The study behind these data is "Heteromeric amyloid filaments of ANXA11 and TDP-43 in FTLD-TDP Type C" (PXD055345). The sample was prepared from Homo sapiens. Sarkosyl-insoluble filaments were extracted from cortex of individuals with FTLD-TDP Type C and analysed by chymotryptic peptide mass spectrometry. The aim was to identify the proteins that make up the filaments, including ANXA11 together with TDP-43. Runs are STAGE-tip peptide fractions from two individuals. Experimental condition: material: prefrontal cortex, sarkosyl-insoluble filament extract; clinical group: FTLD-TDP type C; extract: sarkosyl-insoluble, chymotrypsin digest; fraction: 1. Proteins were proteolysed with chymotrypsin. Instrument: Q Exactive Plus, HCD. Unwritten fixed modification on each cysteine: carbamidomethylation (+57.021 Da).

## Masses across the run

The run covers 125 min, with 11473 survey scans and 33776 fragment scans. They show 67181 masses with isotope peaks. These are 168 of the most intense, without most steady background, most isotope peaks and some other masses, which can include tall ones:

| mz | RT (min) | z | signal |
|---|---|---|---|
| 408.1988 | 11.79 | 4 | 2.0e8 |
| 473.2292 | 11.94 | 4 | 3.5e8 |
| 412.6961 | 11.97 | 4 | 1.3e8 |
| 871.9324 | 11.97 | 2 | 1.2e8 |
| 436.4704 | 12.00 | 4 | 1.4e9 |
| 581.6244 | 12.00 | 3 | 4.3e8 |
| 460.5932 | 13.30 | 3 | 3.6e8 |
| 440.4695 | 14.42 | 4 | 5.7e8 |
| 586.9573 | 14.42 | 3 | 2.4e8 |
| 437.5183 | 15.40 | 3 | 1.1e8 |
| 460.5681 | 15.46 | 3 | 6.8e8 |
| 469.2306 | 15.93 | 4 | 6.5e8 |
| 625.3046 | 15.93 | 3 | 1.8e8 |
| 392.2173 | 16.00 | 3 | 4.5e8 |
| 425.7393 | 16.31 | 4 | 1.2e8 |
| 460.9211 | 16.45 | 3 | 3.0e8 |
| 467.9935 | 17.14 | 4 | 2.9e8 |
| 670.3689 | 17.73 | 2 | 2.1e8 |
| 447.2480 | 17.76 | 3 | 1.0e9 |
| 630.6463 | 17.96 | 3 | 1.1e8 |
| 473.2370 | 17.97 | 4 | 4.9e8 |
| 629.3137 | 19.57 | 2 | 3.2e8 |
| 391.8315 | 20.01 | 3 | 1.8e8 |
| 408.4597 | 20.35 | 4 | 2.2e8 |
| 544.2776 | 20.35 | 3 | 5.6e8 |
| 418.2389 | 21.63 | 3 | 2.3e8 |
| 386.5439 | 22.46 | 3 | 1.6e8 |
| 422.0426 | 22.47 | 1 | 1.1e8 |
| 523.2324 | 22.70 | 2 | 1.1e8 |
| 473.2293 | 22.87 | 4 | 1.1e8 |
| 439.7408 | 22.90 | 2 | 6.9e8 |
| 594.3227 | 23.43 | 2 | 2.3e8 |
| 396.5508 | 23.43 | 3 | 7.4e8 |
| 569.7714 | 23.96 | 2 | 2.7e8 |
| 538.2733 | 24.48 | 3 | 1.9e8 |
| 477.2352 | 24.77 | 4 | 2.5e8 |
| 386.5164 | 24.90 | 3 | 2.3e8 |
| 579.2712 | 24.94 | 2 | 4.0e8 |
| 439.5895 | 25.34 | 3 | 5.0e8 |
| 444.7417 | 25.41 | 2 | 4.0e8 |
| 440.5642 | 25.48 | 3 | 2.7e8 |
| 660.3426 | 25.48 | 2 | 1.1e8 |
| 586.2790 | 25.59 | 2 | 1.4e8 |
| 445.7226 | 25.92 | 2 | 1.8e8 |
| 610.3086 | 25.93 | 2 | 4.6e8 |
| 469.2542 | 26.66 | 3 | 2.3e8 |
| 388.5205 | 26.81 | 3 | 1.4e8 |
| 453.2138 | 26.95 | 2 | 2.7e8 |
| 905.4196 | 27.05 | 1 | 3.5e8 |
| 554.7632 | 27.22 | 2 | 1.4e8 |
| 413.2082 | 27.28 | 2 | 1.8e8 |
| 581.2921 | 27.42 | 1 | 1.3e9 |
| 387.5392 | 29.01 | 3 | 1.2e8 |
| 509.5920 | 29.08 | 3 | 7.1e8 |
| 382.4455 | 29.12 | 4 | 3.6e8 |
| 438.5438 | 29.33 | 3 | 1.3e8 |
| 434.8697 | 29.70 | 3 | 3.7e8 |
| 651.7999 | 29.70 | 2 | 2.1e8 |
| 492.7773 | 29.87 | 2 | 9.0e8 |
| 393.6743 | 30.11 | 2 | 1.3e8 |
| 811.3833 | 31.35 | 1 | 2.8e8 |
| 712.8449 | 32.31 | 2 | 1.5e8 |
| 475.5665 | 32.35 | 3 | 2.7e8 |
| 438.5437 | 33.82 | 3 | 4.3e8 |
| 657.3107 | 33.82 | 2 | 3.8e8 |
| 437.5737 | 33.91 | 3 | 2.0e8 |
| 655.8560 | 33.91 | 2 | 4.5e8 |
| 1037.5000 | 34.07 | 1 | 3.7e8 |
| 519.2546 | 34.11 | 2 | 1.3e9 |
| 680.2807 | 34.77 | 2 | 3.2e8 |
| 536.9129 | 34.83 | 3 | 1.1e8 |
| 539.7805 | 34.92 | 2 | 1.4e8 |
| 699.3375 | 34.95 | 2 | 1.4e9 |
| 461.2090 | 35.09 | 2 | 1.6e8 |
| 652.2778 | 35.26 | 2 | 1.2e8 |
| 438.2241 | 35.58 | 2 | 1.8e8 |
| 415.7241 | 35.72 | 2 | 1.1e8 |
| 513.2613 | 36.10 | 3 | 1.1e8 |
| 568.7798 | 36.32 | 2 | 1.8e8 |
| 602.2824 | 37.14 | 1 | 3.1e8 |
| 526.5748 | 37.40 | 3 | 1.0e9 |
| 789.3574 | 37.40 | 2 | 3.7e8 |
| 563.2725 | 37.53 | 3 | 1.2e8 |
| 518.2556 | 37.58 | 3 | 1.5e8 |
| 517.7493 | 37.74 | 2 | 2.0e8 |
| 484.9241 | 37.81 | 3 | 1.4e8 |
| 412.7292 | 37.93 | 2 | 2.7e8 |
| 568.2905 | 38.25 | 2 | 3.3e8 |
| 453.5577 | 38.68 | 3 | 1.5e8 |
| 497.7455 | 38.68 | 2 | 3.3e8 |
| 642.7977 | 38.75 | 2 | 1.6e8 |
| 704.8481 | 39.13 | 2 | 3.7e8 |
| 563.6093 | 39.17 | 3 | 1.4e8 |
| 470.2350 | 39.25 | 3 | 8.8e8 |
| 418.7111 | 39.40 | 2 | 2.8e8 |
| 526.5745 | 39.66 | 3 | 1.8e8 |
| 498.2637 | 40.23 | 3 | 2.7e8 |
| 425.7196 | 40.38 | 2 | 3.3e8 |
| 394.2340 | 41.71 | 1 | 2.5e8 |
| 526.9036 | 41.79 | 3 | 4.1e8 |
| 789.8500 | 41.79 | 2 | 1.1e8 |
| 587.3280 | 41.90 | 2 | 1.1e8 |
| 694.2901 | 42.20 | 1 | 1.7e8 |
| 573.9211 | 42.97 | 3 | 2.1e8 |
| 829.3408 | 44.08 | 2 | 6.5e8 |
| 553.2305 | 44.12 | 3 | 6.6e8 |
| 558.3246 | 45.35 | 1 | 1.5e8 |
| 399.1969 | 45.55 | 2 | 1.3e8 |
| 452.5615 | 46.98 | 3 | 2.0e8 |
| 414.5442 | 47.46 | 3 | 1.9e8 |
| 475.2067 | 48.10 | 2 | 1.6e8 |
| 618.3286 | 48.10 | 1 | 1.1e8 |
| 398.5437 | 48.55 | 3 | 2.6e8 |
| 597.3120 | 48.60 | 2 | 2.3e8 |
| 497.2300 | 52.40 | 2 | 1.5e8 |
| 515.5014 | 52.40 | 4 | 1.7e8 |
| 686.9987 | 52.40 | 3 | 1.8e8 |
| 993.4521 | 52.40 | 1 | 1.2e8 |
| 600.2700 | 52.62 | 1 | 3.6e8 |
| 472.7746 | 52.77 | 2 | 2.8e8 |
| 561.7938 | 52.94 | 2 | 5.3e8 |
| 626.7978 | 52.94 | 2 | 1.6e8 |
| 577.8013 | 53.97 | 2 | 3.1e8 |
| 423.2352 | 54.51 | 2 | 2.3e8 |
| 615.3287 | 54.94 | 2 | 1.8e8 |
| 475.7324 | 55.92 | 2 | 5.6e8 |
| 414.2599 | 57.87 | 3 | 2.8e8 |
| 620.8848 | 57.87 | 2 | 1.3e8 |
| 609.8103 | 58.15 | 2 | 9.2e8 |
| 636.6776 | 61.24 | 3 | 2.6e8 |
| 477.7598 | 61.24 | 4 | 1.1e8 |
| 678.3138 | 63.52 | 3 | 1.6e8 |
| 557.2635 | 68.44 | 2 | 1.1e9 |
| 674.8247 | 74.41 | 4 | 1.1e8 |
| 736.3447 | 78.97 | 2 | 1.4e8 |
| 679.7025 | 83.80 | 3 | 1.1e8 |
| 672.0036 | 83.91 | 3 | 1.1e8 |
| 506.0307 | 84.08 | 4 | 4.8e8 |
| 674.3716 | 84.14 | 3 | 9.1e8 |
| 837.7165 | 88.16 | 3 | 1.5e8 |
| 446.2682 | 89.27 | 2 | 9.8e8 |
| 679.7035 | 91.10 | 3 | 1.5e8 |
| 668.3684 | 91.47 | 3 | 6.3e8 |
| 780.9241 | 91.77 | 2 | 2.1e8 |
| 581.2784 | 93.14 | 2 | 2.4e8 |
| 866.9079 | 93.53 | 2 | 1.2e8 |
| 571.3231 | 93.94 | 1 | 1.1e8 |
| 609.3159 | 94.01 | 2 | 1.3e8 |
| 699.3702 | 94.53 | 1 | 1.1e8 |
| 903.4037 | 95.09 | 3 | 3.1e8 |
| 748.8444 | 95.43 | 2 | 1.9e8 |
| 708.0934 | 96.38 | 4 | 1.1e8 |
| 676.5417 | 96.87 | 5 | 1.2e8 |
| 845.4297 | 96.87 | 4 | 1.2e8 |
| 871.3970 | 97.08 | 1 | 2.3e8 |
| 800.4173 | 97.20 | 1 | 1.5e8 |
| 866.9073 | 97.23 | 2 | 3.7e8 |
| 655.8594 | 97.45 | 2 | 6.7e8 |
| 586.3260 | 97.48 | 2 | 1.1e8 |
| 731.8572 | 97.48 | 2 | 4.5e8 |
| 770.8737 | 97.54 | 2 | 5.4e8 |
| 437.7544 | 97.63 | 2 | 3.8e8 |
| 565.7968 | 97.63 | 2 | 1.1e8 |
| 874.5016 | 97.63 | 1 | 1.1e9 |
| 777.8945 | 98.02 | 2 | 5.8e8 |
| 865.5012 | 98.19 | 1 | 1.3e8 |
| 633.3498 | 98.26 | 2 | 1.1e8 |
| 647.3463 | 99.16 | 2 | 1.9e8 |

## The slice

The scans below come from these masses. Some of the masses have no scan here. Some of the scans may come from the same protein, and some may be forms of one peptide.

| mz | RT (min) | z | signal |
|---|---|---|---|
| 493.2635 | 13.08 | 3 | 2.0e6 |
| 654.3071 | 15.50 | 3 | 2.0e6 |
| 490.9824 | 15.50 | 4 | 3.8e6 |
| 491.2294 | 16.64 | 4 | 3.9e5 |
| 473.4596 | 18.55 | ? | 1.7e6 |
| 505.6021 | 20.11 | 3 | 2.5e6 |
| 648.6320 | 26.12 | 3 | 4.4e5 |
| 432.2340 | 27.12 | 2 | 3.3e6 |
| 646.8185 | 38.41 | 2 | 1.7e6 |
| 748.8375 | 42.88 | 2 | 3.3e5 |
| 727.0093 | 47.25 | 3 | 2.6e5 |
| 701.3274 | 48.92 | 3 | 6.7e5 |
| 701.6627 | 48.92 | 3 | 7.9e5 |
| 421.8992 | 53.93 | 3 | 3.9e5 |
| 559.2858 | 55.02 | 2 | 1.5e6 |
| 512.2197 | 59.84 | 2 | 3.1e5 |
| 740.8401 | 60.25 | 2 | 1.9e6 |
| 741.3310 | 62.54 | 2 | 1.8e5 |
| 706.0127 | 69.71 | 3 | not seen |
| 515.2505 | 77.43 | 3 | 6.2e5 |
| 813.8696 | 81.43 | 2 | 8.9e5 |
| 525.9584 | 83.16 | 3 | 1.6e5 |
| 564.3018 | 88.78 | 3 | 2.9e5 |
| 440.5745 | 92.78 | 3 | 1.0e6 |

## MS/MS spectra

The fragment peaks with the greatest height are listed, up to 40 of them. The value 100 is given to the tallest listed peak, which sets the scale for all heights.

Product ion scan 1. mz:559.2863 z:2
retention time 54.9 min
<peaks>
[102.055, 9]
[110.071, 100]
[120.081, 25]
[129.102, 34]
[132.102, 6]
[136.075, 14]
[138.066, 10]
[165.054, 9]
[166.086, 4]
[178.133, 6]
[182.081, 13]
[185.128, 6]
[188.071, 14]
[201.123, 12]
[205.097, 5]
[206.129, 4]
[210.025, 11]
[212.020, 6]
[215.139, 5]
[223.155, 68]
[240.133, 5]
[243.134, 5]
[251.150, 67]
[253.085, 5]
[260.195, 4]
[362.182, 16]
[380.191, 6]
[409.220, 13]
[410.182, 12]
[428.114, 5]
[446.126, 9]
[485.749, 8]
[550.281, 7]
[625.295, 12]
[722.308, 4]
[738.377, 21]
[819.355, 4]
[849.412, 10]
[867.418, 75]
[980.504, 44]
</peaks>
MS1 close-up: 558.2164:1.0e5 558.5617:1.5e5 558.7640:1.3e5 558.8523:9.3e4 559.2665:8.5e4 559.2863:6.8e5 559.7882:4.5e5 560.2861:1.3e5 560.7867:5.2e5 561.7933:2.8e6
Peptide call: HLEITDRSF
Est. probability: 99%
Fragment ions:
<peaks>
[102.055, 9] immonium E
[110.071, 100] immonium H
[120.081, 25] immonium F
[129.102, 34] n/a
[132.102, 6] n/a
[136.075, 14] n/a
[138.066, 10] n/a
[165.054, 9] n/a
[166.086, 4] y(1)
[178.133, 6] n/a
[182.081, 13] n/a
[185.128, 6] n/a
[188.071, 14] n/a
[201.123, 12] n/a
[205.097, 5] n/a
[206.129, 4] n/a
[210.025, 11] n/a
[212.020, 6] n/a
[215.139, 5] int. IT
[223.155, 68] a(2)
[240.133, 5] n/a
[243.134, 5] int. LE
[251.150, 67] b(2)
[253.085, 5] n/a
[260.195, 4] n/a
[362.182, 16] b(3)-H2O
[380.191, 6] b(3)
[409.220, 13] y(3)
[410.182, 12] n/a
[428.114, 5] n/a
[446.126, 9] n/a
[485.749, 8] n/a
[550.281, 7] prec-H2O^2+
[625.295, 12] y(5)
[722.308, 4] n/a
[738.377, 21] y(6)
[819.355, 4] n/a
[849.412, 10] y(7)-H2O
[867.418, 75] y(7)
[980.504, 44] y(8)
</peaks>

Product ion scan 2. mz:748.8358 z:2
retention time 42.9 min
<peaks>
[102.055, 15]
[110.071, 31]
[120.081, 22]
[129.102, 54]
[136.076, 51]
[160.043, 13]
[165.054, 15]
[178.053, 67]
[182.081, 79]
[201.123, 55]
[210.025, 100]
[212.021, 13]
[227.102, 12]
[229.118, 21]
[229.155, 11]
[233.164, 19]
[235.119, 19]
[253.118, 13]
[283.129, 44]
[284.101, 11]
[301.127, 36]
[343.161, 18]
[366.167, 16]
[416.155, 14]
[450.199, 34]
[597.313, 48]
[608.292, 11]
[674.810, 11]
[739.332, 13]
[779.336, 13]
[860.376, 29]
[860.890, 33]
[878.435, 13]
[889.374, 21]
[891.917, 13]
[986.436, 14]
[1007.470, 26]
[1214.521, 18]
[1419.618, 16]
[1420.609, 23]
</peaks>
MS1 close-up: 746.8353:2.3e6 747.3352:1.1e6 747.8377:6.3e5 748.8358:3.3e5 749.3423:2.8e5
Peptide call: DLNM(ox)ENRPVETY
Est. probability: 99%
Fragment ions:
<peaks>
[102.055, 15] immonium E
[110.071, 31] n/a
[120.081, 22] n/a
[129.102, 54] n/a
[136.076, 51] immonium Y
[160.043, 13] n/a
[165.054, 15] n/a
[178.053, 67] n/a
[182.081, 79] y(1)
[201.123, 55] a(2)
[210.025, 100] n/a
[212.021, 13] n/a
[227.102, 12] n/a
[229.118, 21] b(2)
[229.155, 11] n/a
[233.164, 19] n/a
[235.119, 19] n/a
[253.118, 13] n/a
[283.129, 44] y(2)
[284.101, 11] n/a
[301.127, 36] n/a
[343.161, 18] b(3)
[366.167, 16] n/a
[416.155, 14] n/a
[450.199, 34] n/a
[597.313, 48] n/a
[608.292, 11] y(5)
[674.810, 11] n/a
[739.332, 13] n/a
[779.336, 13] n/a
[860.376, 29] n/a
[860.890, 33] n/a
[878.435, 13] y(7)
[889.374, 21] n/a
[891.917, 13] n/a
[986.436, 14] b(8)
[1007.470, 26] y(8)
[1214.521, 18] n/a
[1419.618, 16] n/a
[1420.609, 23] n/a
</peaks>

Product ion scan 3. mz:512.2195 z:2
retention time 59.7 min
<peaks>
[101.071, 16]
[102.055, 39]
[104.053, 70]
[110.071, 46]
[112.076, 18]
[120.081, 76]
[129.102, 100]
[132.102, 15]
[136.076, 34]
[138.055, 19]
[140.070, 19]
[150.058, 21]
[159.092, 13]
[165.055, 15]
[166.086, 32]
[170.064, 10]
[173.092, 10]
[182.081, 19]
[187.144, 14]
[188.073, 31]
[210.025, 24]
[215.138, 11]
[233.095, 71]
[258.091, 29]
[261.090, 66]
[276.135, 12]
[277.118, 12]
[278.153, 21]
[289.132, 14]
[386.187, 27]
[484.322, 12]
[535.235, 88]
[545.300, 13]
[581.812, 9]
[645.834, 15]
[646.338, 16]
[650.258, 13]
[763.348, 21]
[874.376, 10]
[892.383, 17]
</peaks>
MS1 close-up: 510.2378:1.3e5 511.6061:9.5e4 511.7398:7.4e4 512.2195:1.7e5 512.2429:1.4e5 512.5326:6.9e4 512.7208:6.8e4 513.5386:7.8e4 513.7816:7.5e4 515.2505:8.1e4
Peptide call: MELDPCKM
Est. probability: 99%
Fragment ions:
<peaks>
[101.071, 16] n/a
[102.055, 39] immonium E
[104.053, 70] immonium M
[110.071, 46] n/a
[112.076, 18] n/a
[120.081, 76] n/a
[129.102, 100] n/a
[132.102, 15] n/a
[136.076, 34] n/a
[138.055, 19] n/a
[140.070, 19] n/a
[150.058, 21] y(1)
[159.092, 13] n/a
[165.055, 15] n/a
[166.086, 32] n/a
[170.064, 10] n/a
[173.092, 10] n/a
[182.081, 19] n/a
[187.144, 14] n/a
[188.073, 31] n/a
[210.025, 24] n/a
[215.138, 11] n/a
[233.095, 71] a(2)
[258.091, 29] n/a
[261.090, 66] b(2)
[276.135, 12] n/a
[277.118, 12] n/a
[278.153, 21] y(2)
[289.132, 14] n/a
[386.187, 27] int. PCK
[484.322, 12] n/a
[535.235, 88] y(4)
[545.300, 13] n/a
[581.812, 9] n/a
[645.834, 15] n/a
[646.338, 16] n/a
[650.258, 13] y(5)
[763.348, 21] y(6)
[874.376, 10] b(7)
[892.383, 17] y(7)
</peaks>

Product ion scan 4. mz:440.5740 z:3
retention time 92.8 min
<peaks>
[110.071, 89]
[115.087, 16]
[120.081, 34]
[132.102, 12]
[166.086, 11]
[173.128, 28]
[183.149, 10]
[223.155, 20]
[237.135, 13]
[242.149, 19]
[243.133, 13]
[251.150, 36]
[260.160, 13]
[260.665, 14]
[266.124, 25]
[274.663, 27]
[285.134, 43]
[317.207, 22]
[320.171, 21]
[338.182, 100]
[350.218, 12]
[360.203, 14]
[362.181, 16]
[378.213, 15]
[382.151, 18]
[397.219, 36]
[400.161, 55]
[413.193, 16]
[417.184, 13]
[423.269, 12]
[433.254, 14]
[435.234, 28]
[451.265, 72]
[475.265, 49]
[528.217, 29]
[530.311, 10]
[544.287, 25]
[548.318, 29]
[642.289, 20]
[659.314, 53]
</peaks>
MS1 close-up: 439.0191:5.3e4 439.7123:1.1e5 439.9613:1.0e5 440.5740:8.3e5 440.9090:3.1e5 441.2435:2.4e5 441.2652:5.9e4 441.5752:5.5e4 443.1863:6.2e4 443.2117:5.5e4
Peptide call: TVHLPLDFHQL
Est. probability: 99%
Fragment ions:
<peaks>
[110.071, 89] immonium H
[115.087, 16] n/a
[120.081, 34] immonium F
[132.102, 12] y(1)
[166.086, 11] n/a
[173.128, 28] a(2)
[183.149, 10] n/a
[223.155, 20] int. HL-CO
[237.135, 13] int. VH
[242.149, 19] y(2)-H2O
[243.133, 13] y(2)-NH3
[251.150, 36] int. HL
[260.160, 13] y(2)
[260.665, 14] n/a
[266.124, 25] int. HQ
[274.663, 27] b(5)^2+
[285.134, 43] int. FH
[317.207, 22] n/a
[320.171, 21] b(3)-H2O
[338.182, 100] b(3)
[350.218, 12] int. VHL
[360.203, 14] n/a
[362.181, 16] n/a
[378.213, 15] n/a
[382.151, 18] n/a
[397.219, 36] y(3)
[400.161, 55] int. DFH
[413.193, 16] int. FHQ
[417.184, 13] n/a
[423.269, 12] a(4)
[433.254, 14] b(4)-H2O
[435.234, 28] y(7)^2+
[451.265, 72] b(4)
[475.265, 49] n/a
[528.217, 29] int. DFHQ
[530.311, 10] b(5)-H2O
[544.287, 25] y(4)
[548.318, 29] b(5)
[642.289, 20] y(5)-NH3
[659.314, 53] y(5)
</peaks>

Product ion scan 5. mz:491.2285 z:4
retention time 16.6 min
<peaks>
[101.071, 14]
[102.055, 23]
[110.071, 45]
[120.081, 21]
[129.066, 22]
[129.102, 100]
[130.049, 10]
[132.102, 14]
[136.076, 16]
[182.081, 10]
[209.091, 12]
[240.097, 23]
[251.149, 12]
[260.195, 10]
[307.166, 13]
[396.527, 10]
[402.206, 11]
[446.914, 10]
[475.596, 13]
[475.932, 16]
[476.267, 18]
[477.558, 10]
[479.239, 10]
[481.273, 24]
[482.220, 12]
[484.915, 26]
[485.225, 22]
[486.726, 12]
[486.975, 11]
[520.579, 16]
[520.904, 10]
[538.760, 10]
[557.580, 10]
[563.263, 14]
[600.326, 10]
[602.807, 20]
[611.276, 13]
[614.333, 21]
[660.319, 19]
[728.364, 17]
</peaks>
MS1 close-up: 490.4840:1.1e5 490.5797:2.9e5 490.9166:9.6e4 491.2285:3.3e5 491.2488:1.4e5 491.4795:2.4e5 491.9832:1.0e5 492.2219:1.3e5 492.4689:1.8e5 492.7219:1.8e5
Peptide call: QQEQEN(deam)KIQSHSRGEY
Est. probability: 85%
Fragment ions:
<peaks>
[101.071, 14] a(1)
[102.055, 23] immonium E
[110.071, 45] immonium H
[120.081, 21] n/a
[129.066, 22] n/a
[129.102, 100] n/a
[130.049, 10] n/a
[132.102, 14] n/a
[136.076, 16] immonium Y
[182.081, 10] y(1)
[209.091, 12] n/a
[240.097, 23] b(2)-NH3
[251.149, 12] n/a
[260.195, 10] n/a
[307.166, 13] n/a
[396.527, 10] n/a
[402.206, 11] y(10)^3+
[446.914, 10] n/a
[475.596, 13] n/a
[475.932, 16] n/a
[476.267, 18] n/a
[477.558, 10] n/a
[479.239, 10] n/a
[481.273, 24] n/a
[482.220, 12] y(8)^2+
[484.915, 26] n/a
[485.225, 22] n/a
[486.726, 12] prec-H2O^4+
[486.975, 11] prec-NH3^4+
[520.579, 16] n/a
[520.904, 10] n/a
[538.760, 10] y(9)^2+
[557.580, 10] n/a
[563.263, 14] n/a
[600.326, 10] n/a
[602.807, 20] y(10)^2+
[611.276, 13] y(5)
[614.333, 21] n/a
[660.319, 19] y(11)^2+
[728.364, 17] n/a
</peaks>

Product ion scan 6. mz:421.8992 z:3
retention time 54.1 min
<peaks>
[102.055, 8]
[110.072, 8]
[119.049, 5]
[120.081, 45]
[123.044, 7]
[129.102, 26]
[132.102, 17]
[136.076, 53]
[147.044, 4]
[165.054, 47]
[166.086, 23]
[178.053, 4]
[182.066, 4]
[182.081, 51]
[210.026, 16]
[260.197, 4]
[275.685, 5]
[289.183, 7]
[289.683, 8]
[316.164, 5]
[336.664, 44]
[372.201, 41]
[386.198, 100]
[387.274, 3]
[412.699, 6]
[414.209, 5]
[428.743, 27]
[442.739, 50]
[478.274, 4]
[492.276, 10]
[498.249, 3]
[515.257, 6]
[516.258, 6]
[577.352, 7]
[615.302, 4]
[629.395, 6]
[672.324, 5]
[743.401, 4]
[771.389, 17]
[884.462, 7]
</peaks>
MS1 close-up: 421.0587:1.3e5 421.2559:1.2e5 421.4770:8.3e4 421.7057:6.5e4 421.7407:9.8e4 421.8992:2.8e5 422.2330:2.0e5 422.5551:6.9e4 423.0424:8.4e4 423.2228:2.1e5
Peptide call: YRGTHGVIVVY
Est. probability: 99%
Fragment ions:
<peaks>
[102.055, 8] n/a
[110.072, 8] immonium H
[119.049, 5] n/a
[120.081, 45] n/a
[123.044, 7] n/a
[129.102, 26] n/a
[132.102, 17] n/a
[136.076, 53] immonium Y
[147.044, 4] n/a
[165.054, 47] n/a
[166.086, 23] n/a
[178.053, 4] n/a
[182.066, 4] n/a
[182.081, 51] y(1)
[210.026, 16] n/a
[260.197, 4] n/a
[275.685, 5] n/a
[289.183, 7] n/a
[289.683, 8] n/a
[316.164, 5] n/a
[336.664, 44] b(6)^2+
[372.201, 41] n/a
[386.198, 100] b(7)^2+
[387.274, 3] n/a
[412.699, 6] n/a
[414.209, 5] n/a
[428.743, 27] n/a
[442.739, 50] b(8)^2+
[478.274, 4] n/a
[492.276, 10] b(9)^2+
[498.249, 3] n/a
[515.257, 6] n/a
[516.258, 6] n/a
[577.352, 7] n/a
[615.302, 4] b(5)
[629.395, 6] n/a
[672.324, 5] b(6)
[743.401, 4] n/a
[771.389, 17] b(7)
[884.462, 7] b(8)
</peaks>

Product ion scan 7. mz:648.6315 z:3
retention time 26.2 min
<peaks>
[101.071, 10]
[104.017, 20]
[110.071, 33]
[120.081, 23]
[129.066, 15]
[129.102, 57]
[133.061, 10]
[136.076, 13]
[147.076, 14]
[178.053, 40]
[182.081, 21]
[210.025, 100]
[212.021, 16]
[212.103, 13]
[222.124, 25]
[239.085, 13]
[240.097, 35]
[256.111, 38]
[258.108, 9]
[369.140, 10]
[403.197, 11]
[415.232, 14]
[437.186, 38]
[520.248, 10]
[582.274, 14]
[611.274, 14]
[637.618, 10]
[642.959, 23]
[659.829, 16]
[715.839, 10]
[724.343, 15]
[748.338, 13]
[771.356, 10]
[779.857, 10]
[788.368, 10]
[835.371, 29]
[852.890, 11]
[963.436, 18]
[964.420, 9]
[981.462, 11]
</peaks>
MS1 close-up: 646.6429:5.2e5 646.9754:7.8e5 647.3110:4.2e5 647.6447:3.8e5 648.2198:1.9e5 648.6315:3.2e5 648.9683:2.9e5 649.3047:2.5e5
Peptide call: (pyro)-QQEQENKIQSHSRGEY
Est. probability: 99%
Fragment ions:
<peaks>
[101.071, 10] immonium Q
[104.017, 20] n/a
[110.071, 33] immonium H
[120.081, 23] n/a
[129.066, 15] n/a
[129.102, 57] n/a
[133.061, 10] n/a
[136.076, 13] immonium Y
[147.076, 14] n/a
[178.053, 40] n/a
[182.081, 21] y(1)
[210.025, 100] n/a
[212.021, 16] n/a
[212.103, 13] a(2)
[222.124, 25] n/a
[239.085, 13] n/a
[240.097, 35] b(2)
[256.111, 38] n/a
[258.108, 9] n/a
[369.140, 10] b(3)
[403.197, 11] n/a
[415.232, 14] n/a
[437.186, 38] n/a
[520.248, 10] n/a
[582.274, 14] n/a
[611.274, 14] y(5)
[637.618, 10] n/a
[642.959, 23] prec-NH3^3+
[659.829, 16] y(11)^2+
[715.839, 10] y(12)-NH3^2+
[724.343, 15] y(12)^2+
[748.338, 13] y(6)
[771.356, 10] n/a
[779.857, 10] n/a
[788.368, 10] y(13)^2+
[835.371, 29] y(7)
[852.890, 11] y(14)^2+
[963.436, 18] y(8)
[964.420, 9] n/a
[981.462, 11] b(8)
</peaks>

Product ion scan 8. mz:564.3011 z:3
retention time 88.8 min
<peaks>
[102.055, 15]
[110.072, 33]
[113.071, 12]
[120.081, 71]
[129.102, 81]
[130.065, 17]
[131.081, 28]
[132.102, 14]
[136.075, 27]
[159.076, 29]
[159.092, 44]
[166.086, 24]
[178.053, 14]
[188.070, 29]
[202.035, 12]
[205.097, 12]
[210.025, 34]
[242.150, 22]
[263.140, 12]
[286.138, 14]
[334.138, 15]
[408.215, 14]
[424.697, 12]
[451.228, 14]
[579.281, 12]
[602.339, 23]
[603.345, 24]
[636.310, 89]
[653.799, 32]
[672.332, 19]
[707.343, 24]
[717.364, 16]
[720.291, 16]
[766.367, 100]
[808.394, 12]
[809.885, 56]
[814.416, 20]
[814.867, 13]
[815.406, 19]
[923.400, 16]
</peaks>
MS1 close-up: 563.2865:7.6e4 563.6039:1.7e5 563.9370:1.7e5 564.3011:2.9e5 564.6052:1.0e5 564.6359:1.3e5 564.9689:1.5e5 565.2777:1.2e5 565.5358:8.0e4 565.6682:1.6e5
Peptide call: VKLQIWDTAGQERF
Est. probability: 65%
Alternative assignments: IKLQVWDTAGQERF, probability 20%
The fragments do not clearly separate these candidates.
Fragment ions for the leading candidate:
<peaks>
[102.055, 15] immonium E
[110.072, 33] n/a
[113.071, 12] n/a
[120.081, 71] immonium F
[129.102, 81] n/a
[130.065, 17] n/a
[131.081, 28] n/a
[132.102, 14] n/a
[136.075, 27] n/a
[159.076, 29] n/a
[159.092, 44] immonium W
[166.086, 24] y(1)
[178.053, 14] n/a
[188.070, 29] n/a
[202.035, 12] n/a
[205.097, 12] n/a
[210.025, 34] n/a
[242.150, 22] n/a
[263.140, 12] n/a
[286.138, 14] n/a
[334.138, 15] n/a
[408.215, 14] n/a
[424.697, 12] n/a
[451.228, 14] y(3)
[579.281, 12] y(4)
[602.339, 23] n/a
[603.345, 24] n/a
[636.310, 89] y(5)
[653.799, 32] n/a
[672.332, 19] n/a
[707.343, 24] y(6)
[717.364, 16] n/a
[720.291, 16] n/a
[766.367, 100] n/a
[808.394, 12] y(7)
[809.885, 56] n/a
[814.416, 20] n/a
[814.867, 13] n/a
[815.406, 19] n/a
[923.400, 16] n/a
</peaks>

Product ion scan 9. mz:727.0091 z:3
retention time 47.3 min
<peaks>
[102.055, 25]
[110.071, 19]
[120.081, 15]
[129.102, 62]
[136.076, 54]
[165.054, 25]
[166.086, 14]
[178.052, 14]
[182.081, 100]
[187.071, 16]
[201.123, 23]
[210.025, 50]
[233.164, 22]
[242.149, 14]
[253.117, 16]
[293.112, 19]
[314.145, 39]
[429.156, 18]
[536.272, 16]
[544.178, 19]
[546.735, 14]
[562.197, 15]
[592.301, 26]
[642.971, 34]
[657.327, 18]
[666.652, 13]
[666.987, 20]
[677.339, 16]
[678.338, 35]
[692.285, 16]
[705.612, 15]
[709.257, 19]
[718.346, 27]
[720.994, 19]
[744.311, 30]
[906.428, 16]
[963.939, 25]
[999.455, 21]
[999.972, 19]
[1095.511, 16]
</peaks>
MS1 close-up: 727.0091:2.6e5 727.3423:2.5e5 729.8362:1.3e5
Peptide call: VGNKN(deam)DDPERKVVETEDAY
Est. probability: 45%
Alternative assignments: VGN(deam)KNDDPERKVVETEDAY, probability 40%
The fragments leave the site open.
Fragment ions for the leading candidate:
<peaks>
[102.055, 25] immonium E
[110.071, 19] n/a
[120.081, 15] n/a
[129.102, 62] a(2)
[136.076, 54] immonium Y
[165.054, 25] n/a
[166.086, 14] n/a
[178.052, 14] n/a
[182.081, 100] y(1)
[187.071, 16] int. DA
[201.123, 23] n/a
[210.025, 50] n/a
[233.164, 22] n/a
[242.149, 14] n/a
[253.117, 16] y(2)
[293.112, 19] n/a
[314.145, 39] n/a
[429.156, 18] n/a
[536.272, 16] n/a
[544.178, 19] n/a
[546.735, 14] n/a
[562.197, 15] n/a
[592.301, 26] n/a
[642.971, 34] n/a
[657.327, 18] n/a
[666.652, 13] n/a
[666.987, 20] n/a
[677.339, 16] b(12)^2+
[678.338, 35] n/a
[692.285, 16] n/a
[705.612, 15] n/a
[709.257, 19] y(6)-H2O
[718.346, 27] y(12)^2+
[720.994, 19] prec-H2O^3+
[744.311, 30] b(7)
[906.428, 16] b(16)^2+
[963.939, 25] b(17)^2+
[999.455, 21] b(18)^2+
[999.972, 19] n/a
[1095.511, 16] n/a
</peaks>

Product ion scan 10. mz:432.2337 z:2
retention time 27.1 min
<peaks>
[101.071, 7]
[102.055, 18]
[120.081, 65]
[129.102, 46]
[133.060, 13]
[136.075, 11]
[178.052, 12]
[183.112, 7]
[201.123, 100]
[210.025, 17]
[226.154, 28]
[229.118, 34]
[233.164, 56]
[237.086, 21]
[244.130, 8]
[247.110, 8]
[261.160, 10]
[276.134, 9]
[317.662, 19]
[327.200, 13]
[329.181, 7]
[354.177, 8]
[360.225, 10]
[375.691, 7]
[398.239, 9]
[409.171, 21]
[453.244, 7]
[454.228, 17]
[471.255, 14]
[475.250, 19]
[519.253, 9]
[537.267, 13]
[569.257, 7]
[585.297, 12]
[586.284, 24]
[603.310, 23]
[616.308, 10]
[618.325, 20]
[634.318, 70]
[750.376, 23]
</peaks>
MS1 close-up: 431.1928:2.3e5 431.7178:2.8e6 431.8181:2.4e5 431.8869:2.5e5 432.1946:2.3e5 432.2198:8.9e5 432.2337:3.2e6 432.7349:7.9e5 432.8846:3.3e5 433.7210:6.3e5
Peptide call: IFQDKVN
Est. probability: 90%
Fragment ions:
<peaks>
[101.071, 7] immonium Q
[102.055, 18] n/a
[120.081, 65] immonium F
[129.102, 46] n/a
[133.060, 13] y(1)
[136.075, 11] n/a
[178.052, 12] n/a
[183.112, 7] n/a
[201.123, 100] n/a
[210.025, 17] n/a
[226.154, 28] n/a
[229.118, 34] n/a
[233.164, 56] a(2)
[237.086, 21] n/a
[244.130, 8] n/a
[247.110, 8] n/a
[261.160, 10] b(2)
[276.134, 9] n/a
[317.662, 19] n/a
[327.200, 13] n/a
[329.181, 7] n/a
[354.177, 8] n/a
[360.225, 10] y(3)
[375.691, 7] y(6)^2+
[398.239, 9] n/a
[409.171, 21] n/a
[453.244, 7] n/a
[454.228, 17] n/a
[471.255, 14] int. QDKV
[475.250, 19] y(4)
[519.253, 9] int. FQDK
[537.267, 13] n/a
[569.257, 7] n/a
[585.297, 12] y(5)-H2O
[586.284, 24] y(5)-NH3
[603.310, 23] y(5)
[616.308, 10] n/a
[618.325, 20] n/a
[634.318, 70] n/a
[750.376, 23] y(6)
</peaks>

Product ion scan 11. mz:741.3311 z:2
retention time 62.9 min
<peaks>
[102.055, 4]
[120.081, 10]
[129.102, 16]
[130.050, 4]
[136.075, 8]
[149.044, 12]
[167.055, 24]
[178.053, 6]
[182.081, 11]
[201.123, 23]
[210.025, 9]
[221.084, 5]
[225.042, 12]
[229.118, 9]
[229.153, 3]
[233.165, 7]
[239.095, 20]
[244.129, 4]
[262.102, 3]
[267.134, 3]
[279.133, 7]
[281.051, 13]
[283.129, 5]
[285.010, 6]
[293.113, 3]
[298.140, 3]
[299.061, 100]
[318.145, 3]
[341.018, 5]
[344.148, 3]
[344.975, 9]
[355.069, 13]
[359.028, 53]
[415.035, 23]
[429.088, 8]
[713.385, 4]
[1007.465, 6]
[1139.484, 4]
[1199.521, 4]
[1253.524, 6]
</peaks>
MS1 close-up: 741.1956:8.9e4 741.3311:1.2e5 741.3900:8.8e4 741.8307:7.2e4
Peptide call: DLN(deam)MENRPVETY
Est. probability: 50%
Fragment ions:
<peaks>
[102.055, 4] immonium E
[120.081, 10] n/a
[129.102, 16] n/a
[130.050, 4] n/a
[136.075, 8] immonium Y
[149.044, 12] n/a
[167.055, 24] n/a
[178.053, 6] n/a
[182.081, 11] y(1)
[201.123, 23] a(2)
[210.025, 9] n/a
[221.084, 5] n/a
[225.042, 12] n/a
[229.118, 9] b(2)
[229.153, 3] n/a
[233.165, 7] n/a
[239.095, 20] n/a
[244.129, 4] n/a
[262.102, 3] n/a
[267.134, 3] n/a
[279.133, 7] n/a
[281.051, 13] n/a
[283.129, 5] y(2)
[285.010, 6] n/a
[293.113, 3] n/a
[298.140, 3] n/a
[299.061, 100] n/a
[318.145, 3] n/a
[341.018, 5] n/a
[344.148, 3] b(3)
[344.975, 9] n/a
[355.069, 13] n/a
[359.028, 53] n/a
[415.035, 23] n/a
[429.088, 8] n/a
[713.385, 4] n/a
[1007.465, 6] y(8)
[1139.484, 4] n/a
[1199.521, 4] b(10)
[1253.524, 6] y(10)
</peaks>

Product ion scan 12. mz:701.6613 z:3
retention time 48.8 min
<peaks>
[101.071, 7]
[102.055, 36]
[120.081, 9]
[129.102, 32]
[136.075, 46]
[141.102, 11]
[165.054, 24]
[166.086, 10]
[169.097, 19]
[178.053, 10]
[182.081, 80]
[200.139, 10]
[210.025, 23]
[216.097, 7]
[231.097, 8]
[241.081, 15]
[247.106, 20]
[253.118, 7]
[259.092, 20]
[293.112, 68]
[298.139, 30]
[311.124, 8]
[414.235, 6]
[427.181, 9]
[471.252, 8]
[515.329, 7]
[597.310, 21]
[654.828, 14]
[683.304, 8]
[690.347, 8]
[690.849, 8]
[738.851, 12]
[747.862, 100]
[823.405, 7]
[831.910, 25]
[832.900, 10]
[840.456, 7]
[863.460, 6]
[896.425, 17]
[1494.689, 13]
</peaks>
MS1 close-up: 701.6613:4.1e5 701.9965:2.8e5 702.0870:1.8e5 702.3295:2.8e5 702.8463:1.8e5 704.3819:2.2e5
Peptide call: AKVDQALHTQTDADPAEEY as its M+1 isotope
Est. probability: 99%
Fragment ions:
<peaks>
[101.071, 7] immonium Q
[102.055, 36] immonium E
[120.081, 9] n/a
[129.102, 32] n/a
[136.075, 46] immonium Y
[141.102, 11] b(3)-H2O^2+
[165.054, 24] n/a
[166.086, 10] n/a
[169.097, 19] int. PA
[178.053, 10] n/a
[182.081, 80] y(1)
[200.139, 10] b(2)
[210.025, 23] n/a
[216.097, 7] n/a
[231.097, 8] int. EE-CO
[241.081, 15] int. EE-H2O
[247.106, 20] n/a
[253.118, 7] n/a
[259.092, 20] int. EE
[293.112, 68] y(2)-H2O
[298.139, 30] int. PAE
[311.124, 8] y(2)
[414.235, 6] b(4)
[427.181, 9] int. PAEE
[471.252, 8] int. KVDQ
[515.329, 7] n/a
[597.310, 21] b(11)^2+
[654.828, 14] b(12)^2+
[683.304, 8] n/a
[690.347, 8] b(13)^2+
[690.849, 8] b(13)^2+ isotope
[738.851, 12] b(14)-H2O^2+
[747.862, 100] b(14)^2+
[823.405, 7] b(16)-NH3^2+
[831.910, 25] b(16)^2+
[832.900, 10] n/a
[840.456, 7] n/a
[863.460, 6] b(8)
[896.425, 17] b(17)^2+
[1494.689, 13] n/a
</peaks>

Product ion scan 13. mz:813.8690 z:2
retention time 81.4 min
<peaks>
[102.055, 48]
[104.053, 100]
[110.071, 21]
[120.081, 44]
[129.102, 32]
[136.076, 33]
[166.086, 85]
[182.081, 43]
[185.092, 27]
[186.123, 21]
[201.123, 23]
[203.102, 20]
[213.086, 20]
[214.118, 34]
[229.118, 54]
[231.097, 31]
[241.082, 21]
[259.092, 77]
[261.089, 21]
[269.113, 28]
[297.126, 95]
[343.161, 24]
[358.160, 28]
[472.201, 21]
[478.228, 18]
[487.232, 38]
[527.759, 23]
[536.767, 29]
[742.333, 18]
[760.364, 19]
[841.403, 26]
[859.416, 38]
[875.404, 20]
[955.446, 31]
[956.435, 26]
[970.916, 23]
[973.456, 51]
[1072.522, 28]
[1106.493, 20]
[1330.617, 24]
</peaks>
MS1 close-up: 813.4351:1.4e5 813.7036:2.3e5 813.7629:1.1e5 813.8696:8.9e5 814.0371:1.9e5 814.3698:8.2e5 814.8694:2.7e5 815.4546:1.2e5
Peptide call: ETSAKENVNVEEMF
Est. probability: 90%
Fragment ions:
<peaks>
[102.055, 48] a(1)
[104.053, 100] immonium M
[110.071, 21] n/a
[120.081, 44] immonium F
[129.102, 32] n/a
[136.076, 33] n/a
[166.086, 85] y(1)
[182.081, 43] n/a
[185.092, 27] n/a
[186.123, 21] int. NV-CO
[201.123, 23] int. VE-CO
[203.102, 20] a(2)
[213.086, 20] b(2)-H2O
[214.118, 34] int. NV
[229.118, 54] int. VE
[231.097, 31] b(2)
[241.082, 21] int. EE-H2O
[259.092, 77] int. EE
[261.089, 21] int. EM
[269.113, 28] n/a
[297.126, 95] y(2)
[343.161, 24] int. ENV
[358.160, 28] int. VEE
[472.201, 21] int. NVEE
[478.228, 18] b(9)-H2O^2+
[487.232, 38] b(9)^2+
[527.759, 23] b(10)-H2O^2+
[536.767, 29] b(10)^2+
[742.333, 18] b(7)-H2O
[760.364, 19] n/a
[841.403, 26] b(8)-H2O
[859.416, 38] b(8)
[875.404, 20] n/a
[955.446, 31] b(9)-H2O
[956.435, 26] b(9)-NH3
[970.916, 23] n/a
[973.456, 51] b(9)
[1072.522, 28] b(10)
[1106.493, 20] n/a
[1330.617, 24] b(12)
</peaks>

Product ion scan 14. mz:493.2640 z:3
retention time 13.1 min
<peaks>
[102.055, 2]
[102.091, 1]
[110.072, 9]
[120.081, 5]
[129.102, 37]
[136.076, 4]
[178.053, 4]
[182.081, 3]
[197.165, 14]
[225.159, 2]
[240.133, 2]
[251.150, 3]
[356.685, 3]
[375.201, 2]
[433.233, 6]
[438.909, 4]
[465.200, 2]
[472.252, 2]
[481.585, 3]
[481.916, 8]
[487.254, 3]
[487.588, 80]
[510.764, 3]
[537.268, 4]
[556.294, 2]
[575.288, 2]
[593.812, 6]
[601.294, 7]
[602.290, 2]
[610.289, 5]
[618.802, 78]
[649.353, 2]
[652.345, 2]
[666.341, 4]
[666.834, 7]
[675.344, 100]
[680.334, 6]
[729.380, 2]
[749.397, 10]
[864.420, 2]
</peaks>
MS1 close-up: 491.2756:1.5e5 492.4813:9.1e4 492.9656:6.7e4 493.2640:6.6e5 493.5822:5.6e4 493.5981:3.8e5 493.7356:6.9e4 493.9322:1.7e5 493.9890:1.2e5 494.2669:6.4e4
Peptide call: KISERDKRPEGY
Est. probability: 99%
Fragment ions:
<peaks>
[102.055, 2] immonium E
[102.091, 1] n/a
[110.072, 9] n/a
[120.081, 5] n/a
[129.102, 37] n/a
[136.076, 4] immonium Y
[178.053, 4] n/a
[182.081, 3] y(1)
[197.165, 14] n/a
[225.159, 2] b(2)-NH3
[240.133, 2] n/a
[251.150, 3] n/a
[356.685, 3] b(6)-NH3^2+
[375.201, 2] y(6)^2+
[433.233, 6] n/a
[438.909, 4] n/a
[465.200, 2] y(4)
[472.252, 2] n/a
[481.585, 3] n/a
[481.916, 8] n/a
[487.254, 3] prec-H2O^3+
[487.588, 80] prec-NH3^3+
[510.764, 3] y(8)^2+
[537.268, 4] n/a
[556.294, 2] n/a
[575.288, 2] y(9)^2+
[593.812, 6] n/a
[601.294, 7] n/a
[602.290, 2] n/a
[610.289, 5] y(10)-NH3^2+
[618.802, 78] y(10)^2+
[649.353, 2] n/a
[652.345, 2] n/a
[666.341, 4] y(11)-H2O^2+
[666.834, 7] y(11)-NH3^2+
[675.344, 100] y(11)^2+
[680.334, 6] n/a
[729.380, 2] n/a
[749.397, 10] y(6)
[864.420, 2] y(7)
</peaks>

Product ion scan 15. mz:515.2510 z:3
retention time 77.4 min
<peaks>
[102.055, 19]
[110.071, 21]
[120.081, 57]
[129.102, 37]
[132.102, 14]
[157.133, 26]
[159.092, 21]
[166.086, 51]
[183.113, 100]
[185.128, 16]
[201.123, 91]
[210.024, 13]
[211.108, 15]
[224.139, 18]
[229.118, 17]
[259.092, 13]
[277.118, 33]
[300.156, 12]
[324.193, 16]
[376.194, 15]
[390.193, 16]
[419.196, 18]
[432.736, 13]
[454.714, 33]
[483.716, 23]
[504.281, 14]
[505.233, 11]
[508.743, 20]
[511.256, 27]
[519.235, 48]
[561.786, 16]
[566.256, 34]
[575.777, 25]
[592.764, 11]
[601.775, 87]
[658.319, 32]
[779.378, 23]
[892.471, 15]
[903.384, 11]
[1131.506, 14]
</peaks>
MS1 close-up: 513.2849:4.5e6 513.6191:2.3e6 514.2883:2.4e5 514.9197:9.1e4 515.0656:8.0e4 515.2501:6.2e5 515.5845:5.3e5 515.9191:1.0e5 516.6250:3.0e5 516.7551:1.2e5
Peptide call: EVLADLDRAHEEF
Est. probability: 99%
Fragment ions:
<peaks>
[102.055, 19] a(1)
[110.071, 21] immonium H
[120.081, 57] immonium F
[129.102, 37] n/a
[132.102, 14] n/a
[157.133, 26] int. LA-CO
[159.092, 21] n/a
[166.086, 51] y(1)
[183.113, 100] n/a
[185.128, 16] int. LA
[201.123, 91] a(2)
[210.024, 13] n/a
[211.108, 15] b(2)-H2O
[224.139, 18] n/a
[229.118, 17] b(2)
[259.092, 13] int. EE
[277.118, 33] y(2)-H2O
[300.156, 12] int. LAD
[324.193, 16] b(3)-H2O
[376.194, 15] n/a
[390.193, 16] n/a
[419.196, 18] n/a
[432.736, 13] n/a
[454.714, 33] n/a
[483.716, 23] n/a
[504.281, 14] n/a
[505.233, 11] n/a
[508.743, 20] y(8)^2+
[511.256, 27] n/a
[519.235, 48] n/a
[561.786, 16] n/a
[566.256, 34] y(9)^2+
[575.777, 25] n/a
[592.764, 11] y(10)-H2O^2+
[601.775, 87] y(10)^2+
[658.319, 32] y(11)^2+
[779.378, 23] n/a
[892.471, 15] n/a
[903.384, 11] n/a
[1131.506, 14] y(9)
</peaks>

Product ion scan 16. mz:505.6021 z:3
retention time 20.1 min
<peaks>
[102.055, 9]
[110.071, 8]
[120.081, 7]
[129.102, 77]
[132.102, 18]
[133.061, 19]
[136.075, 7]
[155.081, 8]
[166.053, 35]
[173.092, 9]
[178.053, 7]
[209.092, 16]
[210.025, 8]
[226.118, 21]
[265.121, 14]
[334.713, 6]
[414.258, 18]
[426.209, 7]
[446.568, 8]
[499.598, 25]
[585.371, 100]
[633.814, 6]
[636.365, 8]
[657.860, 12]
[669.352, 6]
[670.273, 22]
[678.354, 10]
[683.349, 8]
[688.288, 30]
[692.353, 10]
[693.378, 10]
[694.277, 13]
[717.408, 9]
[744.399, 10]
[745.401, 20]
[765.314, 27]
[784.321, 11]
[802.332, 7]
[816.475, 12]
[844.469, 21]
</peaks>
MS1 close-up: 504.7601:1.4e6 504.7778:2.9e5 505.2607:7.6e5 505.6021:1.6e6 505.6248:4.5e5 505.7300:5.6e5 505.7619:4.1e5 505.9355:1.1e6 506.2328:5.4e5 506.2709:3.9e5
Peptide call: EASREN(deam)NKPRTVL
Est. probability: 98%
Fragment ions:
<peaks>
[102.055, 9] a(1)
[110.071, 8] n/a
[120.081, 7] n/a
[129.102, 77] n/a
[132.102, 18] y(1)
[133.061, 19] n/a
[136.075, 7] n/a
[155.081, 8] n/a
[166.053, 35] n/a
[173.092, 9] a(2)
[178.053, 7] n/a
[209.092, 16] n/a
[210.025, 8] n/a
[226.118, 21] n/a
[265.121, 14] n/a
[334.713, 6] n/a
[414.258, 18] y(7)^2+
[426.209, 7] b(4)-H2O
[446.568, 8] n/a
[499.598, 25] prec-H2O^3+
[585.371, 100] y(5)
[633.814, 6] b(11)-H2O^2+
[636.365, 8] n/a
[657.860, 12] y(11)^2+
[669.352, 6] n/a
[670.273, 22] b(6)-H2O
[678.354, 10] n/a
[683.349, 8] b(12)-H2O^2+
[688.288, 30] b(6)
[692.353, 10] b(12)^2+
[693.378, 10] y(12)^2+
[694.277, 13] n/a
[717.408, 9] n/a
[744.399, 10] n/a
[745.401, 20] n/a
[765.314, 27] n/a
[784.321, 11] b(7)-H2O
[802.332, 7] b(7)
[816.475, 12] n/a
[844.469, 21] n/a
</peaks>

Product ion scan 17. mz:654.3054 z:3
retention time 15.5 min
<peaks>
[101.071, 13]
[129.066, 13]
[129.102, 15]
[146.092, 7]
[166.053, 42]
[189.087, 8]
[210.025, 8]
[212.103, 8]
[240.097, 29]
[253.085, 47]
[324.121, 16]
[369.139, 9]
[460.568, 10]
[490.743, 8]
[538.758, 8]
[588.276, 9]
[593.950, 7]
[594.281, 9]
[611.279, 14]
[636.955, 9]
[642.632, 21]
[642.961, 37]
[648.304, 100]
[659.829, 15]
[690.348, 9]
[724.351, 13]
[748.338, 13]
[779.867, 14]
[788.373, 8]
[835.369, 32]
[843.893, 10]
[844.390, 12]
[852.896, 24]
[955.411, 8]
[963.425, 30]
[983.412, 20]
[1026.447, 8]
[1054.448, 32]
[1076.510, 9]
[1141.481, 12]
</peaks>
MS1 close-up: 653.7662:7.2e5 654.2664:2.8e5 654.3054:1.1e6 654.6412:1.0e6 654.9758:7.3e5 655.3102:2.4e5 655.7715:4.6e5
Compared with scan 5, the neutral mass is about 0.99 Da lighter. Shared peaks include that scan's y(5) and y(9)^2+. Moved by the same mass, divided by the ion's charge: that scan's y(11)^2+ to 659.83.
Peptide call: QQEQENKIQSHSRGEY
Est. probability: 99%
Fragment ions:
<peaks>
[101.071, 13] a(1)
[129.066, 13] n/a
[129.102, 15] n/a
[146.092, 7] n/a
[166.053, 42] n/a
[189.087, 8] n/a
[210.025, 8] n/a
[212.103, 8] n/a
[240.097, 29] b(2)-NH3
[253.085, 47] n/a
[324.121, 16] n/a
[369.139, 9] b(3)-NH3
[460.568, 10] n/a
[490.743, 8] b(8)-H2O^2+
[538.758, 8] y(9)^2+
[588.276, 9] n/a
[593.950, 7] n/a
[594.281, 9] n/a
[611.279, 14] y(5)
[636.955, 9] n/a
[642.632, 21] n/a
[642.961, 37] n/a
[648.304, 100] prec-H2O^3+
[659.829, 15] y(11)^2+
[690.348, 9] n/a
[724.351, 13] y(12)^2+
[748.338, 13] y(6)
[779.867, 14] y(13)-NH3^2+
[788.373, 8] y(13)^2+
[835.369, 32] y(7)
[843.893, 10] y(14)-H2O^2+
[844.390, 12] y(14)-NH3^2+
[852.896, 24] y(14)^2+
[955.411, 8] n/a
[963.425, 30] y(8)
[983.412, 20] n/a
[1026.447, 8] n/a
[1054.448, 32] n/a
[1076.510, 9] y(9)
[1141.481, 12] n/a
</peaks>

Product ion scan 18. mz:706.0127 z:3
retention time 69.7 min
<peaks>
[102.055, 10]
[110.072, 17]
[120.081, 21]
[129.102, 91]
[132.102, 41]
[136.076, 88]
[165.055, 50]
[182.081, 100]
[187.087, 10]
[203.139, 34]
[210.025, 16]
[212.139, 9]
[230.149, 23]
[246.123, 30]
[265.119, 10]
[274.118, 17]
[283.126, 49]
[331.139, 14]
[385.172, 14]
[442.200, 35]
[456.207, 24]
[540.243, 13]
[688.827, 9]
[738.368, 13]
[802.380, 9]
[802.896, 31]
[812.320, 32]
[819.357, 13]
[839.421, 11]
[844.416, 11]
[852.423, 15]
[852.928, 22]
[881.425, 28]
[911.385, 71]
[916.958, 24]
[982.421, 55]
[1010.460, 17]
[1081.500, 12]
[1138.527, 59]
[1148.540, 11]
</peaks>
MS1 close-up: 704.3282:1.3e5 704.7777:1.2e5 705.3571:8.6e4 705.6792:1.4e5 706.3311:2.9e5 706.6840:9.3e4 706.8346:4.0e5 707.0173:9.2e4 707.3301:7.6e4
Peptide call: TKPTADAPSLLQHDEVETY as its M+1 isotope
Est. probability: 90%
Fragment ions:
<peaks>
[102.055, 10] immonium E
[110.072, 17] immonium H
[120.081, 21] n/a
[129.102, 91] n/a
[132.102, 41] n/a
[136.076, 88] immonium Y
[165.055, 50] n/a
[182.081, 100] y(1)
[187.087, 10] n/a
[203.139, 34] n/a
[210.025, 16] n/a
[212.139, 9] b(2)-H2O
[230.149, 23] b(2)
[246.123, 30] n/a
[265.119, 10] y(2)-H2O
[274.118, 17] n/a
[283.126, 49] y(2)
[331.139, 14] n/a
[385.172, 14] int. PTAD
[442.200, 35] n/a
[456.207, 24] int. PTADA
[540.243, 13] n/a
[688.827, 9] n/a
[738.368, 13] b(14)^2+
[802.380, 9] n/a
[802.896, 31] b(15)^2+
[812.320, 32] n/a
[819.357, 13] n/a
[839.421, 11] n/a
[844.416, 11] n/a
[852.423, 15] b(16)^2+
[852.928, 22] b(16)^2+ isotope
[881.425, 28] n/a
[911.385, 71] n/a
[916.958, 24] b(17)^2+
[982.421, 55] n/a
[1010.460, 17] n/a
[1081.500, 12] n/a
[1138.527, 59] n/a
[1148.540, 11] n/a
</peaks>

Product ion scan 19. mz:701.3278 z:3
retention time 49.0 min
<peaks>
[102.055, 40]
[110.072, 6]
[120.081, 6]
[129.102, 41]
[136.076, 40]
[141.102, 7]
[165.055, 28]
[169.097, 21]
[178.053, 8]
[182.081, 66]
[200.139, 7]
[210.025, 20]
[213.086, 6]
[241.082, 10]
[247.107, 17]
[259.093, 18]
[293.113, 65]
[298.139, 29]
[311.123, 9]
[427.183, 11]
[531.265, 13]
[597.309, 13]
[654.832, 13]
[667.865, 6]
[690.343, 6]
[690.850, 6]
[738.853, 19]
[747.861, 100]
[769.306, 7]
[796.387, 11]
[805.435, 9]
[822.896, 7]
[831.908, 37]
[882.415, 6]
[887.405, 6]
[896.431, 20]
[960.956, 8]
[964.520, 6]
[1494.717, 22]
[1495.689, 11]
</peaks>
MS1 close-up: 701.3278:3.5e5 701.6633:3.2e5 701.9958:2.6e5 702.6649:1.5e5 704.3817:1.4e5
Peptide call: AKVDQALHTQTDADPAEEY
Est. probability: 98%
Fragment ions:
<peaks>
[102.055, 40] immonium E
[110.072, 6] immonium H
[120.081, 6] n/a
[129.102, 41] n/a
[136.076, 40] immonium Y
[141.102, 7] b(3)-H2O^2+
[165.055, 28] n/a
[169.097, 21] int. PA
[178.053, 8] n/a
[182.081, 66] y(1)
[200.139, 7] b(2)
[210.025, 20] n/a
[213.086, 6] int. DP
[241.082, 10] int. EE-H2O
[247.107, 17] n/a
[259.093, 18] int. EE
[293.113, 65] y(2)-H2O
[298.139, 29] int. PAE
[311.123, 9] y(2)
[427.183, 11] int. PAEE
[531.265, 13] n/a
[597.309, 13] n/a
[654.832, 13] b(12)^2+
[667.865, 6] n/a
[690.343, 6] b(13)^2+
[690.850, 6] b(13)^2+ isotope
[738.853, 19] b(14)-H2O^2+
[747.861, 100] b(14)^2+
[769.306, 7] n/a
[796.387, 11] b(15)^2+
[805.435, 9] n/a
[822.896, 7] b(16)-H2O^2+
[831.908, 37] b(16)^2+
[882.415, 6] n/a
[887.405, 6] n/a
[896.431, 20] b(17)^2+
[960.956, 8] b(18)^2+
[964.520, 6] b(9)
[1494.717, 22] b(14)
[1495.689, 11] n/a
</peaks>

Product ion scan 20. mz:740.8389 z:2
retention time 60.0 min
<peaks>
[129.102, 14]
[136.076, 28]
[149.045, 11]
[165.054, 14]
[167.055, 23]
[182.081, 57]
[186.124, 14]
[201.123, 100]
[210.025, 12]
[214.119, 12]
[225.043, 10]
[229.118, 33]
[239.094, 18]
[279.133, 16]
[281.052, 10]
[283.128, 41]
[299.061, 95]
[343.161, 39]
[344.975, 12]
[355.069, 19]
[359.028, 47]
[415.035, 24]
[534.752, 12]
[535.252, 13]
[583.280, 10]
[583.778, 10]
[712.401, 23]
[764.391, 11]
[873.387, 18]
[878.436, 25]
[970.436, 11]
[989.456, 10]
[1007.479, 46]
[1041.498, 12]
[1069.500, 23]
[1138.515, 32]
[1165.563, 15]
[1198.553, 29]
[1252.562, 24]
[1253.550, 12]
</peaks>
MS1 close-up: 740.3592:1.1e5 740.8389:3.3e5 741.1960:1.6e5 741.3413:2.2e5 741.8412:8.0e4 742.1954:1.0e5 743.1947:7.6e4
Compared with scan 2, the neutral mass is about 15.99 Da lighter. Shared peaks include that scan's b(2), b(3), y(1), y(2), y(7) and y(8). Shifted by that mass: that scan's b(8) to 970.44.
Peptide call: DLNMENRPVETY
Est. probability: 99%
Fragment ions:
<peaks>
[129.102, 14] n/a
[136.076, 28] immonium Y
[149.045, 11] n/a
[165.054, 14] n/a
[167.055, 23] n/a
[182.081, 57] y(1)
[186.124, 14] n/a
[201.123, 100] a(2)
[210.025, 12] n/a
[214.119, 12] n/a
[225.043, 10] n/a
[229.118, 33] b(2)
[239.094, 18] n/a
[279.133, 16] n/a
[281.052, 10] n/a
[283.128, 41] y(2)
[299.061, 95] n/a
[343.161, 39] b(3)
[344.975, 12] n/a
[355.069, 19] n/a
[359.028, 47] n/a
[415.035, 24] n/a
[534.752, 12] n/a
[535.252, 13] b(9)^2+
[583.280, 10] n/a
[583.778, 10] n/a
[712.401, 23] n/a
[764.391, 11] y(6)
[873.387, 18] b(7)
[878.436, 25] y(7)
[970.436, 11] b(8)
[989.456, 10] n/a
[1007.479, 46] y(8)
[1041.498, 12] n/a
[1069.500, 23] b(9)
[1138.515, 32] y(9)
[1165.563, 15] n/a
[1198.553, 29] b(10)
[1252.562, 24] y(10)
[1253.550, 12] n/a
</peaks>

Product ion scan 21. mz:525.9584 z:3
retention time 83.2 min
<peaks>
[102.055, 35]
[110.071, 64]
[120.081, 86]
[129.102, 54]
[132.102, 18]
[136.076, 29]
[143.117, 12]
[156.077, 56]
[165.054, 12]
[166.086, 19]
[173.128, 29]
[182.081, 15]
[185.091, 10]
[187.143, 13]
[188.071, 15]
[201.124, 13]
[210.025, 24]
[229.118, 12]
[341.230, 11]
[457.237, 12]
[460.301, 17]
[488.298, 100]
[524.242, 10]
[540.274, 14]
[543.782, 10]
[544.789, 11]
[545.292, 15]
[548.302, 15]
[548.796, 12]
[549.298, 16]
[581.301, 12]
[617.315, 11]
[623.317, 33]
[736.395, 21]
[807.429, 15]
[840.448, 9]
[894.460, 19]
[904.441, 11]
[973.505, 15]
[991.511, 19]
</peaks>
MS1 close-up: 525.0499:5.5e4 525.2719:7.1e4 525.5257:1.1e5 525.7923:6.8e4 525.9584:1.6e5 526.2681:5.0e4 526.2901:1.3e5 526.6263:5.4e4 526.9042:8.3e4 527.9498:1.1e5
Peptide call: RALFPPSAIVREGY
Est. probability: 99%
Fragment ions:
<peaks>
[102.055, 35] immonium E
[110.071, 64] n/a
[120.081, 86] immonium F
[129.102, 54] n/a
[132.102, 18] n/a
[136.076, 29] immonium Y
[143.117, 12] n/a
[156.077, 56] n/a
[165.054, 12] n/a
[166.086, 19] n/a
[173.128, 29] n/a
[182.081, 15] y(1)
[185.091, 10] int. PS
[187.143, 13] n/a
[188.071, 15] n/a
[201.124, 13] n/a
[210.025, 24] n/a
[229.118, 12] n/a
[341.230, 11] b(3)
[457.237, 12] n/a
[460.301, 17] a(4)
[488.298, 100] b(4)
[524.242, 10] y(4)
[540.274, 14] n/a
[543.782, 10] n/a
[544.789, 11] y(10)^2+
[545.292, 15] n/a
[548.302, 15] n/a
[548.796, 12] n/a
[549.298, 16] n/a
[581.301, 12] n/a
[617.315, 11] n/a
[623.317, 33] y(5)
[736.395, 21] y(6)
[807.429, 15] y(7)
[840.448, 9] n/a
[894.460, 19] y(8)
[904.441, 11] n/a
[973.505, 15] y(9)-H2O
[991.511, 19] y(9)
</peaks>

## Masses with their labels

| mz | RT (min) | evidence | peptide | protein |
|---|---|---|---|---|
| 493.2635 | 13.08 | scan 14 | KISERDKRPEGY | PPP2R2A |
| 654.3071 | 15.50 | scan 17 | QQEQENKIQSHSRGEY | PPP2R2A |
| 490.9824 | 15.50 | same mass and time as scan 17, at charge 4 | QQEQENKIQSHSRGEY | PPP2R2A |
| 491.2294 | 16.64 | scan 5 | QQEQEN(deam)KIQSHSRGEY | PPP2R2A |
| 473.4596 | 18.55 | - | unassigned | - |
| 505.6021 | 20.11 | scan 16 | EASREN(deam)NKPRTVL | PPP2R2A |
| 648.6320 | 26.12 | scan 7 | (pyro)-QQEQENKIQSHSRGEY | PPP2R2A |
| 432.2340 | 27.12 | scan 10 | IFQDKVN | PPP2R2A (or a close relative) |
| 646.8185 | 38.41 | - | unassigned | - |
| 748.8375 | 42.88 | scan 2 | DLNM(ox)ENRPVETY | PPP2R2A |
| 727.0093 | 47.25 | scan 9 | VGNKN(deam)DDPERKVVETEDAY (site uncertain) | RAB35 |
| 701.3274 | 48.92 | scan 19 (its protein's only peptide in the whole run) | AKVDQALHTQTDADPAEEY | THOP1 (rests on one peptide) |
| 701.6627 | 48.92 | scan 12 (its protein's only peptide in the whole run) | AKVDQALHTQTDADPAEEY as its M+1 isotope | THOP1 (rests on one peptide) |
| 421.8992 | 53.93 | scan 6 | YRGTHGVIVVY | RAB35 |
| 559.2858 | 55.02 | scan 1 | HLEITDRSF | PPP2R2A (or a close relative) |
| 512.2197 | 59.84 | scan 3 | MELDPCKM | RASAL1 |
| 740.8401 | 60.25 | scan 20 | DLNMENRPVETY | PPP2R2A |
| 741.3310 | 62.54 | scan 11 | DLN(deam)MENRPVETY (only a guess) | PPP2R2A, if the peptide is right |
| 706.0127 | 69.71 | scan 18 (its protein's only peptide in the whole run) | TKPTADAPSLLQHDEVETY as its M+1 isotope | THOP1 (rests on one peptide) |
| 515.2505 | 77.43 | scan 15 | EVLADLDRAHEEF | RASAL1 |
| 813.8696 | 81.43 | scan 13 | ETSAKENVNVEEMF | RAB35 |
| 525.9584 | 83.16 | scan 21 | RALFPPSAIVREGY | RASAL1 |
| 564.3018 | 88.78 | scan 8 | VKLQIWDTAGQERF (uncertain) | RAB35 (or a close relative), if the peptide is right |
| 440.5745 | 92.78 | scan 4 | TVHLPLDFHQL | RASAL1 |

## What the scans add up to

- Scans 1, 2, 5, 7, 10, 14, 16, 17 and 20: 6 peptides of Serine/threonine-protein phosphatase 2A 55 kDa regulatory subunit B alpha isoform (PPP2R2A, P63151). These scans cover residues 56-71, 123-134, 204-212, 312-323, 380-392 and 441-447 of its 447 residues. 2 of the peptides could also come from a close relative. Scan 11 may belong here too.
- Scans 3, 4, 15 and 21: 4 peptides of RasGAP-activating-like protein 1 (RASAL1, O95294). These scans cover residues 58-68, 381-388, 558-571 and 777-789 of its 804 residues.
- Scans 6, 9 and 13: 3 peptides of Ras-related protein Rab-35 (RAB35, Q15286). These scans cover residues 78-88, 118-136 and 148-161 of its 201 residues. Scan 8 may belong here too.
- Scans 12, 18 and 19: 2 peptides of Thimet oligopeptidase (THOP1, P52888). These scans cover residues 453-471 and 558-576 of its 689 residues.